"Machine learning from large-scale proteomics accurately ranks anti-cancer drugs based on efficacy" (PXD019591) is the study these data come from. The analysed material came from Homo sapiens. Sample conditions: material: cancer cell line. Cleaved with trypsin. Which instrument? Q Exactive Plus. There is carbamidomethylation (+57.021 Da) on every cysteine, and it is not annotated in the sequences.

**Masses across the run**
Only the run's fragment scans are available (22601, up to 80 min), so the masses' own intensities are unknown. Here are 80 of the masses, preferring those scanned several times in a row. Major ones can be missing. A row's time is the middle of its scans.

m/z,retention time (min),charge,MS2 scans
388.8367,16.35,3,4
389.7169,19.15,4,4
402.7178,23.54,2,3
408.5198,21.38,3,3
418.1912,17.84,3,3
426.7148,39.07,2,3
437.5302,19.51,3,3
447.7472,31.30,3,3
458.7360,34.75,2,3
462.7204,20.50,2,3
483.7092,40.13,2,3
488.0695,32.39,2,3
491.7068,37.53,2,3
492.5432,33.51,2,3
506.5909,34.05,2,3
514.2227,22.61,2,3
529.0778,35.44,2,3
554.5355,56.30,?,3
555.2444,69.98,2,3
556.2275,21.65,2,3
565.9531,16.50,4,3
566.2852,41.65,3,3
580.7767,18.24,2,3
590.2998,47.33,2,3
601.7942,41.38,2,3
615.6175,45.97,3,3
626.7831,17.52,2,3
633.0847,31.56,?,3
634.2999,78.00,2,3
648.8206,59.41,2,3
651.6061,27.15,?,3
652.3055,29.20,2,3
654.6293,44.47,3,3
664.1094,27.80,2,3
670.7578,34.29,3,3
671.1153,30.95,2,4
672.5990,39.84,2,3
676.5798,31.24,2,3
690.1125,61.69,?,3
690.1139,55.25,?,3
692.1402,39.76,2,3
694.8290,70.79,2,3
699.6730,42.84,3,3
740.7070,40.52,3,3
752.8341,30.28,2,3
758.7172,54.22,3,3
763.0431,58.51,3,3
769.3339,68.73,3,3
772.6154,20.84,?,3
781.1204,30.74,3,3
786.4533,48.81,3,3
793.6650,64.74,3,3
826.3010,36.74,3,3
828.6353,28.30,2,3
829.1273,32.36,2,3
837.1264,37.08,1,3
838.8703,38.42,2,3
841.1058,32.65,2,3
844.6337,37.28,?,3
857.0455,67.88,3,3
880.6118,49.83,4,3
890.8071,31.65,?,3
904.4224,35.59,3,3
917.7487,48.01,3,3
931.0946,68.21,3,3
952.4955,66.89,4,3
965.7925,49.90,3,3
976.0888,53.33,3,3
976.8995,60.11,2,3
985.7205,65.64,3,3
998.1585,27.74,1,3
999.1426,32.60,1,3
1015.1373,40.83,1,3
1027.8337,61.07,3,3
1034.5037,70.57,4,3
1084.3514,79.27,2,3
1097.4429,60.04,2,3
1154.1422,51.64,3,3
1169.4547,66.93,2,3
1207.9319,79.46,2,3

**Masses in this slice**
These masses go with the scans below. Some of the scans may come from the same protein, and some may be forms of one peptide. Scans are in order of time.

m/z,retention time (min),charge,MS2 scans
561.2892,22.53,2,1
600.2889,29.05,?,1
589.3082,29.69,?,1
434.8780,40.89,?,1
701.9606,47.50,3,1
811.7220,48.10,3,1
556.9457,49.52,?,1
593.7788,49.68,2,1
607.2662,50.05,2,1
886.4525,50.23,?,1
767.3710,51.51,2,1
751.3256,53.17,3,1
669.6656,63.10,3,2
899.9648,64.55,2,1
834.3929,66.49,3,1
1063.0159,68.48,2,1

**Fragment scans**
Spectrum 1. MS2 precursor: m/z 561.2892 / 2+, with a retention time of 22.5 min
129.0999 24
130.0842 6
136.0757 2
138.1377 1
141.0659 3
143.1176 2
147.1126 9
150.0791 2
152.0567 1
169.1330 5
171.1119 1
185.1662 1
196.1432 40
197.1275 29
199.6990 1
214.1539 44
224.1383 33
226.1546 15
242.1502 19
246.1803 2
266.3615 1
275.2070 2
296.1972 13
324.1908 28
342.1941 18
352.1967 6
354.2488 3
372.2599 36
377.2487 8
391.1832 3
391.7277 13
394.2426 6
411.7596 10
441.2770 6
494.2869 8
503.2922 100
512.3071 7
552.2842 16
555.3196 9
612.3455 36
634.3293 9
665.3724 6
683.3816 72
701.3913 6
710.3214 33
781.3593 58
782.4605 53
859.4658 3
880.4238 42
What each peak is:
130.0842,y1-NH3
143.1176,int. VA-CO
147.1126,y1
171.1119,int. VA
214.1539,a2
224.1383,b2-H2O
226.1546,int. PK
242.1502,b2
275.2070,y2
324.1908,b3-NH3
342.1941,y7-H3PO4 2+
354.2488,y3-H2O
372.2599,y3
391.1832,y7 2+
391.7277,y8-H3PO4 2+
394.2426,b4-H2O
441.2770,y4-H3PO4
552.2842,precursor-H2O 2+
555.3196,y5-H3PO4
612.3455,y6-H3PO4
683.3816,y7-H3PO4
710.3214,y6
781.3593,y7
880.4238,y8
Top candidate: QLVAGNS(+79.97)PKK (almost certain)
From: Ribosomal RNA processing protein 36 homolog (RRP36, Q96EU6)

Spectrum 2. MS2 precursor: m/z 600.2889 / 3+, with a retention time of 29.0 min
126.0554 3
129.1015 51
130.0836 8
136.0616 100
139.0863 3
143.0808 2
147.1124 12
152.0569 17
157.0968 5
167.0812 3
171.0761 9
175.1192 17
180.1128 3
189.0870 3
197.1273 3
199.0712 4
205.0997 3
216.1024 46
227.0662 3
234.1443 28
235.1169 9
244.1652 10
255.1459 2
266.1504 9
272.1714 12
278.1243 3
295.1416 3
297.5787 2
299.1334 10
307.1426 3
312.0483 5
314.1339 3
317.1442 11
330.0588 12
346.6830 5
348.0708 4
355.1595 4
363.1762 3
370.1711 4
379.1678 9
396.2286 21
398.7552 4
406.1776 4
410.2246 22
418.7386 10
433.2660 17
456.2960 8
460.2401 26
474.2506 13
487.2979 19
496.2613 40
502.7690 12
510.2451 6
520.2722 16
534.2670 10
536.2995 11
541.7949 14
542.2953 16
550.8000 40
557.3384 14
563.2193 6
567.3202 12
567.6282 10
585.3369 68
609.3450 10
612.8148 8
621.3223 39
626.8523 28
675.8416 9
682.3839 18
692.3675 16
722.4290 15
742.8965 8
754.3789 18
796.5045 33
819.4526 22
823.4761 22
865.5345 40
What each peak is:
129.1015,y1-H2O
147.1124,y1
234.1443,y2
314.1339,int. PES
363.1762,int. PHQ
410.2246,b7 2+
456.2960,b4
460.2401,y4
474.2506,b8 2+
502.7690,b9 2+
510.2451,y10-H3PO4 2+
542.2953,b10-H2O 2+
557.3384,a5
567.3202,b5-H2O
567.6282,precursor-H3PO4 3+
585.3369,b5
621.3223,b12-H3PO4 2+
682.3839,b6
754.3789,y8-H3PO4
819.4526,b7
Top candidate: RVSLEPHQGPGT(+79.97)PESK (almost certain)
From: Nuclear mitotic apparatus protein 1 (NUMA1, Q14980)

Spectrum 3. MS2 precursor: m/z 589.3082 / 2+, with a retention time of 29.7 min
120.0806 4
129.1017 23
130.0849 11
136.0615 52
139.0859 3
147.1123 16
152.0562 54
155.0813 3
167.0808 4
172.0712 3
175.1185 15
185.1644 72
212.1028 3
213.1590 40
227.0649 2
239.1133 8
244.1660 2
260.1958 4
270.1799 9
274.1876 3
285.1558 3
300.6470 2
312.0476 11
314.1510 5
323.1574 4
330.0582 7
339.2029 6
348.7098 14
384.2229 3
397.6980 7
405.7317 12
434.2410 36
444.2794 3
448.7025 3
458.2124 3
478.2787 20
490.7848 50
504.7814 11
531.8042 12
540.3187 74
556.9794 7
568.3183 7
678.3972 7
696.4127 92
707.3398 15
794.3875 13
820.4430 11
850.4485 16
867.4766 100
What each peak is:
129.1017,y1-H2O
130.0849,y1-NH3
147.1123,y1
155.0813,int. PG
172.0712,int. GN
185.1644,a2
212.1028,int. NP
213.1590,b2
260.1958,y2
270.1799,b3
285.1558,int. LGN
348.7098,y7-H3PO4 2+
384.2229,b4
397.6980,y7 2+
405.7317,y8-H3PO4 2+
434.2410,y9-H3PO4 2+
490.7848,y10-H3PO4 2+
540.3187,precursor-H3PO4 2+
696.4127,y7-H3PO4
794.3875,y7
820.4430,b9-H3PO4
867.4766,y9-H3PO4
Top candidate: VLGNPGRGS(+79.97)IK (almost certain)
From: Ubiquitin carboxyl-terminal hydrolase 37 (USP37, Q86T82)

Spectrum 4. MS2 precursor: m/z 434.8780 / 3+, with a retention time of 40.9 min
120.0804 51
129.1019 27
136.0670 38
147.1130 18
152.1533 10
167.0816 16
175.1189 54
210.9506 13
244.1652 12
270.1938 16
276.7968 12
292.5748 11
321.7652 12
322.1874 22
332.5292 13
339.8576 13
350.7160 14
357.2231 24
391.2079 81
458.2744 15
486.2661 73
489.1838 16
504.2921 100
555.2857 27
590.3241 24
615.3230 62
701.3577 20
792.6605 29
What each peak is:
120.0804,imm. F
175.1189,y1
270.1938,b2
322.1874,y2
357.2231,b3
391.2079,y3-H3PO4
458.2744,a4
486.2661,b4
489.1838,y3
504.2921,y4-H3PO4
555.2857,b5-H2O
701.3577,b6
Top candidate: RLSESQLS(+79.97)FR (almost certain)
From: RNA-binding protein 14 (RBM14, Q96PK6)

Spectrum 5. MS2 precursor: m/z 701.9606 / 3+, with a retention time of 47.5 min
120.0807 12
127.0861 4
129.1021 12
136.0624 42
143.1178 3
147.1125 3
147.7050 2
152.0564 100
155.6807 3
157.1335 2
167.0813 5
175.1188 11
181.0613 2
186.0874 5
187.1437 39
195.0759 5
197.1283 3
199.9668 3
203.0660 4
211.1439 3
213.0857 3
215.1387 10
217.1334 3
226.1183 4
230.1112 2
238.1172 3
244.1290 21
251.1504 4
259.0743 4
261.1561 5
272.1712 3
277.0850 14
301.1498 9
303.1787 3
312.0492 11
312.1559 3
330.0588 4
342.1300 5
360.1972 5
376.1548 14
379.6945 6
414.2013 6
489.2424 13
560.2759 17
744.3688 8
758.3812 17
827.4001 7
What each peak is:
120.0807,imm. F
175.1188,y1
213.0857,b2-CH4SO
259.0743,b2-H2O
277.0850,b2
312.1559,b3-CH4SO
360.1972,y3
376.1548,b3
379.6945,y7 2+
414.2013,y8-H3PO4 2+
489.2424,y4
560.2759,y5
758.3812,y7
827.4001,y8-H3PO4
Top candidate: M(+15.99)EVGPFSTGQES(+79.97)PTAENAR (highly likely)
From: Ribosomal biogenesis protein LAS1L (LAS1L, Q9Y4W2)

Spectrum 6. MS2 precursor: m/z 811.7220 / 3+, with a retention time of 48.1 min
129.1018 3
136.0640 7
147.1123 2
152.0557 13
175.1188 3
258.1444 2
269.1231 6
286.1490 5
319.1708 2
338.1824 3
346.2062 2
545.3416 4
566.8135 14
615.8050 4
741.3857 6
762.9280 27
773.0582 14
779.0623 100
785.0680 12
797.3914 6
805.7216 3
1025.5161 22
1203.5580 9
What each peak is:
175.1188,y1
258.1444,int. LGS
269.1231,b2-NH3
286.1490,b2
319.1708,y3
545.3416,y5
566.8135,y10-H3PO4 2+
615.8050,y10 2+
741.3857,b7
779.0623,precursor-H3PO4 3+
797.3914,b14 2+
805.7216,precursor-H2O 3+
1025.5161,y19-H3PO4 2+
1203.5580,b11
Top candidate: ERPSSAIYPSDSFRQS(+79.97)LLGSR (more likely than not); else ERPSSAIYPSDS(+79.97)FRQSLLGSR (less likely)
Positional isomers that this scan does not fully resolve.
From: Rho guanine nucleotide exchange factor 2 (ARHGEF2, Q92974)

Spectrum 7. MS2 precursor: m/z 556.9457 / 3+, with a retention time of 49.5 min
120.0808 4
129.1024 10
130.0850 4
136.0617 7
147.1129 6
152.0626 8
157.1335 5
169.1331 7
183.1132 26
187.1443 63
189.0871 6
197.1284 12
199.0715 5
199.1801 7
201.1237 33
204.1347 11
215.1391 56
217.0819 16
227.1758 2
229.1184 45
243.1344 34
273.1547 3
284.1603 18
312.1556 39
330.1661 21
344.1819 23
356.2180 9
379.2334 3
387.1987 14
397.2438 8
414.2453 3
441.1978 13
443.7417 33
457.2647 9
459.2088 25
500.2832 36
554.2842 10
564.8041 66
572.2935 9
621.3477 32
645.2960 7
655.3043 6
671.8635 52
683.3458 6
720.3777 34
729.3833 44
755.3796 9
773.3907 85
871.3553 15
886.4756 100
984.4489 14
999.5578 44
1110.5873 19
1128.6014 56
What each peak is:
129.1024,y1-H2O
130.0850,y1-NH3
147.1129,y1
187.1443,int. TI-CO
189.0871,int. DT-CO
197.1284,int. TI-H2O
199.0715,int. DT-H2O
199.1801,int. II-CO
201.1237,a2
204.1347,y2
215.1391,int. TI
217.0819,int. DT
227.1758,int. II
229.1184,b2
243.1344,int. IE
273.1547,y3-H3PO4
312.1556,b3-H2O
330.1661,b3
344.1819,int. TIE
356.2180,int. IEI
387.1987,y7-H3PO4 2+
443.7417,y8-H3PO4 2+
457.2647,int. TIEI
459.2088,int. DTIE
500.2832,y9-H3PO4 2+
554.2842,b5-H2O
564.8041,y10-H3PO4 2+
572.2935,b5
621.3477,y11-H3PO4 2+
671.8635,y12-H3PO4 2+
729.3833,y13-H3PO4 2+
773.3907,y7-H3PO4
886.4756,y8-H3PO4
984.4489,y8
999.5578,y9-H3PO4
1128.6014,y10-H3PO4
Top candidate: IDTIEIITDRQS(+79.97)GK (highly likely); else IDTIEIIT(+79.97)DRQSGK (less likely)
Positional isomers that this scan does not fully resolve.
From: Heterogeneous nuclear ribonucleoproteins A2/B1 (HNRNPA2B1, P22626)

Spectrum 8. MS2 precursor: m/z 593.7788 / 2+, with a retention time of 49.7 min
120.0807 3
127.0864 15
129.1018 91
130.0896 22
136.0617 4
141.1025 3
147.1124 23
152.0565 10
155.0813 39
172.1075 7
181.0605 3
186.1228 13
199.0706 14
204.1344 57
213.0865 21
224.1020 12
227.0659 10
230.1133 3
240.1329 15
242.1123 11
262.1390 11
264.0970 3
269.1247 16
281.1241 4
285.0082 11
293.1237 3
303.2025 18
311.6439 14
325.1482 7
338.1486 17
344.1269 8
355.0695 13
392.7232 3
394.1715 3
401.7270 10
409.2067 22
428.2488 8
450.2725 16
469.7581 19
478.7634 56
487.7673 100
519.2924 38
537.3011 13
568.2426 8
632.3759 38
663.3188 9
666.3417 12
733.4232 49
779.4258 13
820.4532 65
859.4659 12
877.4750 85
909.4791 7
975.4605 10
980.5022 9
What each peak is:
120.0807,imm. F
127.0864,int. GP-CO
129.1018,y1-H2O
147.1124,y1
155.0813,int. GP
186.1228,y2-H2O
204.1344,y2
224.1020,int. PGS-H2O
242.1123,int. PGS
269.1247,b4
303.2025,y3
338.1486,b5-H2O
450.2725,y4
487.7673,y10-H3PO4 2+
519.2924,y5-H3PO4
632.3759,y6-H3PO4
733.4232,y7-H3PO4
820.4532,y8-H3PO4
877.4750,y9-H3PO4
975.4605,y9
Top candidate: GGPGSTLS(+79.97)FVGK (highly likely); else GGPGST(+79.97)LSFVGK (less likely)
Positional isomers that this scan does not fully resolve.
From: Telomerase RNA component interacting RNase (TRIR, Q9BQ61)

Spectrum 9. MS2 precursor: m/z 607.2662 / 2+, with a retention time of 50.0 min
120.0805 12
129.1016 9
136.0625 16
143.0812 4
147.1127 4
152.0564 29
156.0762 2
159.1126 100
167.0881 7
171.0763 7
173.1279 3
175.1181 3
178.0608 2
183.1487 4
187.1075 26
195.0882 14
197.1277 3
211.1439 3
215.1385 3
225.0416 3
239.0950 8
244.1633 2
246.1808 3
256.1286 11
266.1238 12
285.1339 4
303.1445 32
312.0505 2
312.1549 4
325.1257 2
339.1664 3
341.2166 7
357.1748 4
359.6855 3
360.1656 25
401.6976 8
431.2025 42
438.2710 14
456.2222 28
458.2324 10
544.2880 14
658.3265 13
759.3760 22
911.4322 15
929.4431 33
What each peak is:
120.0805,imm. F
159.1126,a2
187.1075,b2
195.0882,int. GH
256.1286,b3-H3PO4
266.1238,int. AGH
285.1339,y2-H2O
303.1445,y2
357.1748,b4-H3PO4
360.1656,y3
431.2025,y4
544.2880,y5
658.3265,y6
759.3760,y7
929.4431,y9-H3PO4
Top candidate: SVS(+79.97)TTNIAGHF (highly likely)
From: Rho guanine nucleotide exchange factor 2 (ARHGEF2, Q92974)

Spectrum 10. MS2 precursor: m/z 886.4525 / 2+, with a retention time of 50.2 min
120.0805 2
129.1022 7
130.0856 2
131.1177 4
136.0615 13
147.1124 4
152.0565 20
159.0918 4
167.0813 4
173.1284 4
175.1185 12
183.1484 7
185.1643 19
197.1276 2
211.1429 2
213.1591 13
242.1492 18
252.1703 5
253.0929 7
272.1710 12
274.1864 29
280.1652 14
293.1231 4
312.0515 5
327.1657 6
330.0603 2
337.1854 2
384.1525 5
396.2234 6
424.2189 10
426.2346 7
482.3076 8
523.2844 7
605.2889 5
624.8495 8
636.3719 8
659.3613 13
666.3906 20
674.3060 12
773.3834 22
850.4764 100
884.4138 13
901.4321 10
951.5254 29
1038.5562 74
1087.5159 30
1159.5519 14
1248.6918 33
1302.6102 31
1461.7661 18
What each peak is:
175.1185,y1
183.1484,int. PI-CO
185.1643,a2
211.1429,int. PI
213.1591,b2
272.1710,y2
426.2346,b5-H3PO4
482.3076,y4
523.2844,b6-H3PO4
624.8495,y12 2+
636.3719,b7-H3PO4
659.3613,y13-H3PO4 2+
666.3906,y6
850.4764,y8
951.5254,y9
1038.5562,y10
1248.6918,y12
1461.7661,y15-H3PO4
Top candidate: IVSGS(+79.97)PISTPSPSPLPR (highly likely)
From: YEATS domain-containing protein 2 (YEATS2, Q9ULM3)

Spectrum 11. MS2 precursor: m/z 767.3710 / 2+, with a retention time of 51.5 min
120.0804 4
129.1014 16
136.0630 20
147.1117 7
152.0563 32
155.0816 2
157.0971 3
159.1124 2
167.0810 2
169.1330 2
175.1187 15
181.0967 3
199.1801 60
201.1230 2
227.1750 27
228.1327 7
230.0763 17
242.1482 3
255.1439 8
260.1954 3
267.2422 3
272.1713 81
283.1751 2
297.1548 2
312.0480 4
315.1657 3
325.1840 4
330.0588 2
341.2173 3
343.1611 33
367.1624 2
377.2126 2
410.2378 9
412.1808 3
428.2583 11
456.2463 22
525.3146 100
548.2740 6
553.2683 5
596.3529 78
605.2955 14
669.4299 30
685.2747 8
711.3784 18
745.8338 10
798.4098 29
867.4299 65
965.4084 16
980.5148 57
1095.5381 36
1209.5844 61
What each peak is:
129.1014,int. GV-CO
155.0816,int. PG
157.0971,int. GV
175.1187,y1
199.1801,a2
227.1750,b2
228.1327,int. LN
230.0763,int. ND
255.1439,y2-NH3
272.1713,y2
325.1840,int. APGV
341.2173,b3
343.1611,int. LND
428.2583,y4
456.2463,b4
525.3146,y5
548.2740,y11-H3PO4 2+
596.3529,y6
605.2955,y12-H3PO4 2+
711.3784,y7
798.4098,y8
867.4299,y9-H3PO4
965.4084,y9
980.5148,y10-H3PO4
1095.5381,y11-H3PO4
1209.5844,y12-H3PO4
Top candidate: ILNDLS(+79.97)SDAPGVPR (almost certain)
From: Isoform 2 of Cyclic AMP-responsive element-binding protein 1 (CREB1, P16220-1) (or a close relative)

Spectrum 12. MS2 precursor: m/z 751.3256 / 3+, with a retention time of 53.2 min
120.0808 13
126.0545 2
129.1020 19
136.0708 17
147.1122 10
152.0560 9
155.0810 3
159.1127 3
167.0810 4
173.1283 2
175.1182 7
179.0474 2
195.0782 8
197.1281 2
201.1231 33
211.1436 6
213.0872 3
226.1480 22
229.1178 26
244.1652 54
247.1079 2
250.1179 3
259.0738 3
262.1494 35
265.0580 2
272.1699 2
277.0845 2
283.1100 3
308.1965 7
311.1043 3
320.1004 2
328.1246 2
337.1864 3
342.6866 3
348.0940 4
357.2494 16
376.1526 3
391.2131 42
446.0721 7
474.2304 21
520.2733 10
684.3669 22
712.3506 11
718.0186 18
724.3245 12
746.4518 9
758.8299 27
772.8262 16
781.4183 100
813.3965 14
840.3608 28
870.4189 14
What each peak is:
167.0810,b2-H3PO4
175.1182,y1
262.1494,y2
265.0580,b2
308.1965,int. PPI
342.6866,y6 2+
348.0940,b3-H3PO4
391.2131,y7 2+
446.0721,b3
474.2304,y4
520.2733,int. PPIPD
684.3669,y6
781.4183,y7
Top candidate: S(+79.97)PT(+79.97)PPSSAGLGSNSAPPIPDSR (more likely than not); else S(+79.97)PTPPSSAGLGSNS(+79.97)APPIPDSR (less likely); else S(+79.97)PTPPSSAGLGS(+79.97)NSAPPIPDSR (less likely)
Positional isomers that this scan does not fully resolve.
From: Calcium homeostasis endoplasmic reticulum protein (CHERP, Q8IWX8)

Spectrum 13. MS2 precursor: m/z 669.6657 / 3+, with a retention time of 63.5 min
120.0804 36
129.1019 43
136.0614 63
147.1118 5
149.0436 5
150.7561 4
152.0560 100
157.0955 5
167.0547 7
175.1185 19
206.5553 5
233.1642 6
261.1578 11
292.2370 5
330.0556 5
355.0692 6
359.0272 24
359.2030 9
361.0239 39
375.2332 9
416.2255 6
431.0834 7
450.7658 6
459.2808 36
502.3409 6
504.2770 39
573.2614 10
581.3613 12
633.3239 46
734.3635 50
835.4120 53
What each peak is:
120.0804,imm. F
175.1185,y1
375.2332,y3
502.3409,b4
504.2770,y4
633.3239,y5
734.3635,y6
835.4120,y7
Top candidate: KLFIGGLS(+79.97)FETTEESLR (highly likely)
From: Heterogeneous nuclear ribonucleoproteins A2/B1 (HNRNPA2B1, P22626)

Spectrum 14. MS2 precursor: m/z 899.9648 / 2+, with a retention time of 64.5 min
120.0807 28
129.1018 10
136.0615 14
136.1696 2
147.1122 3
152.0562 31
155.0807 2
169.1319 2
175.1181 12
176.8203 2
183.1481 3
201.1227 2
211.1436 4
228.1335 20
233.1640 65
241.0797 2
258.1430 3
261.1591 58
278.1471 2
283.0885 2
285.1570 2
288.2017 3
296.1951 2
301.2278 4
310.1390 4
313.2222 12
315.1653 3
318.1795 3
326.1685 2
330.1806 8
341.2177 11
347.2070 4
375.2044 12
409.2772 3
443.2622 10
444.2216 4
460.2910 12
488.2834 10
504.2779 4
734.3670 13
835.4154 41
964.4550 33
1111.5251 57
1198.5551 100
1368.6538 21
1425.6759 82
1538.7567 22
Against scan 13, this peptide measures about 208.06 Da lighter. Shared peaks include scan 13's y1, y4, y6 and y7.
What each peak is:
120.0807,imm. F
175.1181,y1
201.1227,int. LS
228.1335,int. IGG
233.1640,a2
258.1430,int. GLS
261.1591,b2
288.2017,y2
315.1653,int. GGLS
318.1795,int. FIG
341.2177,int. IGGL
375.2044,int. FIGG
460.2910,a5
488.2834,b5
504.2779,y4
734.3670,y6
835.4154,y7
964.4550,y8
1111.5251,y9
1198.5551,y10
1368.6538,y12
1425.6759,y13
1538.7567,y14
Top candidate: LFIGGLSFETTEESLR (almost certain)
From: Heterogeneous nuclear ribonucleoproteins A2/B1 (HNRNPA2B1, P22626)

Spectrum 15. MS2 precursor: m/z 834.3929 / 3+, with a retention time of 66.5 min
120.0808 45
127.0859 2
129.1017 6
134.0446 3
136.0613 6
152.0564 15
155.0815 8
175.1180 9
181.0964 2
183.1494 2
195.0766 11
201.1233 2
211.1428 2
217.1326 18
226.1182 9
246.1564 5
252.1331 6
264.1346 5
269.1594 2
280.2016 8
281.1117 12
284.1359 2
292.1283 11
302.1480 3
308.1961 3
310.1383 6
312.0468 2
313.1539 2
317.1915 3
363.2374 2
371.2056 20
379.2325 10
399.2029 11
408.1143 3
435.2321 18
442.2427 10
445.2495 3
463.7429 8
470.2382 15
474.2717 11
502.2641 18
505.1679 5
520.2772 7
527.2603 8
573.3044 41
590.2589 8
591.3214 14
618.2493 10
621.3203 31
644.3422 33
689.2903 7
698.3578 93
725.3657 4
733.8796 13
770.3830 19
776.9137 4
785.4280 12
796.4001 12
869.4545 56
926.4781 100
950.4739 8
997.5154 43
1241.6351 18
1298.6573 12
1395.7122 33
What each peak is:
120.0808,imm. F
127.0859,int. PG-CO
155.0815,int. PG
175.1180,y1
183.1494,int. PL-CO
211.1428,int. PL
226.1182,int. PQ
246.1564,y2
252.1331,int. PGP
302.1480,int. GPF
308.1961,int. PPL
310.1383,b3-H3PO4
317.1915,y3
379.2325,int. PPLA
399.2029,int. PGPF
408.1143,b3
435.2321,y8 2+
445.2495,y4
463.7429,y9 2+
470.2382,int. PGPFA
505.1679,b4
520.2772,b5-H3PO4
527.2603,int. PGPFAG
573.3044,y5
590.2589,a5
618.2493,b5
621.3203,y12 2+
644.3422,y6
689.2903,b6
698.3578,y14 2+
725.3657,y15-NH3 2+
733.8796,y15 2+
869.4545,y8
926.4781,y9
997.5154,y10
1241.6351,y12
1298.6573,y13
1395.7122,y14
Top candidate: (+42.01)-ST(+79.97)PPLAASGMAPGPFAGPQAQQAAR (more likely than not); else (+42.01)-S(+79.97)TPPLAASGMAPGPFAGPQAQQAAR (less likely)
Positional isomers that this scan does not fully resolve.
From: Mediator of RNA polymerase II transcription subunit 30 (MED30, Q96HR3)

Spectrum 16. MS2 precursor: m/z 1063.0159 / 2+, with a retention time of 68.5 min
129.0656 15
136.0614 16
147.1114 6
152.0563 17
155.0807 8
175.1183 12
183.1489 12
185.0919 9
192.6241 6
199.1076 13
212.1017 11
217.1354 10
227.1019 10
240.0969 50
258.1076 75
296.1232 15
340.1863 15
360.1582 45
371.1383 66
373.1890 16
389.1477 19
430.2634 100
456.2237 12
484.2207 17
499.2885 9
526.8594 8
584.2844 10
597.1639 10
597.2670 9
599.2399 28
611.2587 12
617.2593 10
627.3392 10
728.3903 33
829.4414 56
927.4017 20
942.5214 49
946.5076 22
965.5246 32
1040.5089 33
What each peak is:
147.1114,y1
185.0919,int. PS
240.0969,b2-H2O
258.1076,b2
360.1582,int. MID
371.1383,b3-H2O
373.1890,int. QMI
389.1477,b3
430.2634,y4
484.2207,b4-H2O
499.2885,y5-H3PO4
597.2670,y5
599.2399,b5-H2O
617.2593,b5
627.3392,y6-H3PO4
728.3903,y7-H3PO4
829.4414,y8-H3PO4
927.4017,y8
942.5214,y9-H3PO4
1040.5089,y9
Top candidate: EQMIDLQNLLTTQS(+79.97)PSVK (almost certain)
From: U3 small nucleolar RNA-associated protein 14 homolog A (UTP14A, Q9BVJ6)

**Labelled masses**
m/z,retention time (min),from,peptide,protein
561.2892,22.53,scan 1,QLVAGNS(+79.97)PKK,RRP36
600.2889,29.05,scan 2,RVSLEPHQGPGT(+79.97)PESK,NUMA1
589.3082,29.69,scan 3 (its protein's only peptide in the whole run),VLGNPGRGS(+79.97)IK,USP37 (rests on one peptide)
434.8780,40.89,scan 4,RLSESQLS(+79.97)FR,RBM14
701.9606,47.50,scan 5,M(+15.99)EVGPFSTGQES(+79.97)PTAENAR,LAS1L
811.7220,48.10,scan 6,ERPSSAIYPSDSFRQS(+79.97)LLGSR (site uncertain),ARHGEF2
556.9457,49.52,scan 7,IDTIEIITDRQS(+79.97)GK (site uncertain),HNRNPA2B1
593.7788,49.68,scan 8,GGPGSTLS(+79.97)FVGK (site uncertain),TRIR
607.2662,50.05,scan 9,SVS(+79.97)TTNIAGHF,ARHGEF2
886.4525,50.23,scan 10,IVSGS(+79.97)PISTPSPSPLPR,YEATS2
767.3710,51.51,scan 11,ILNDLS(+79.97)SDAPGVPR,CREB1 (or a close relative)
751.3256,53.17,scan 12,S(+79.97)PT(+79.97)PPSSAGLGSNSAPPIPDSR (site uncertain),CHERP
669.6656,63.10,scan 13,KLFIGGLS(+79.97)FETTEESLR,HNRNPA2B1
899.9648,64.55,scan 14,LFIGGLSFETTEESLR,HNRNPA2B1
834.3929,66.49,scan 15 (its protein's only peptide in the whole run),(+42.01)-ST(+79.97)PPLAASGMAPGPFAGPQAQQAAR (site uncertain),MED30 (rests on one peptide)
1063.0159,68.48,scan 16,EQMIDLQNLLTTQS(+79.97)PSVK,UTP14A

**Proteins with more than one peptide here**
- Scans 6 and 9: 2 peptides of Rho guanine nucleotide exchange factor 2 (ARHGEF2, Q92974). These scans cover residues 118-138 and 149-159 of its 986 residues.
- Scans 7, 13 and 14: 3 peptides of Heterogeneous nuclear ribonucleoproteins A2/B1 (HNRNPA2B1, P22626). These scans cover residues 22-38 and 138-151 of its 353 residues.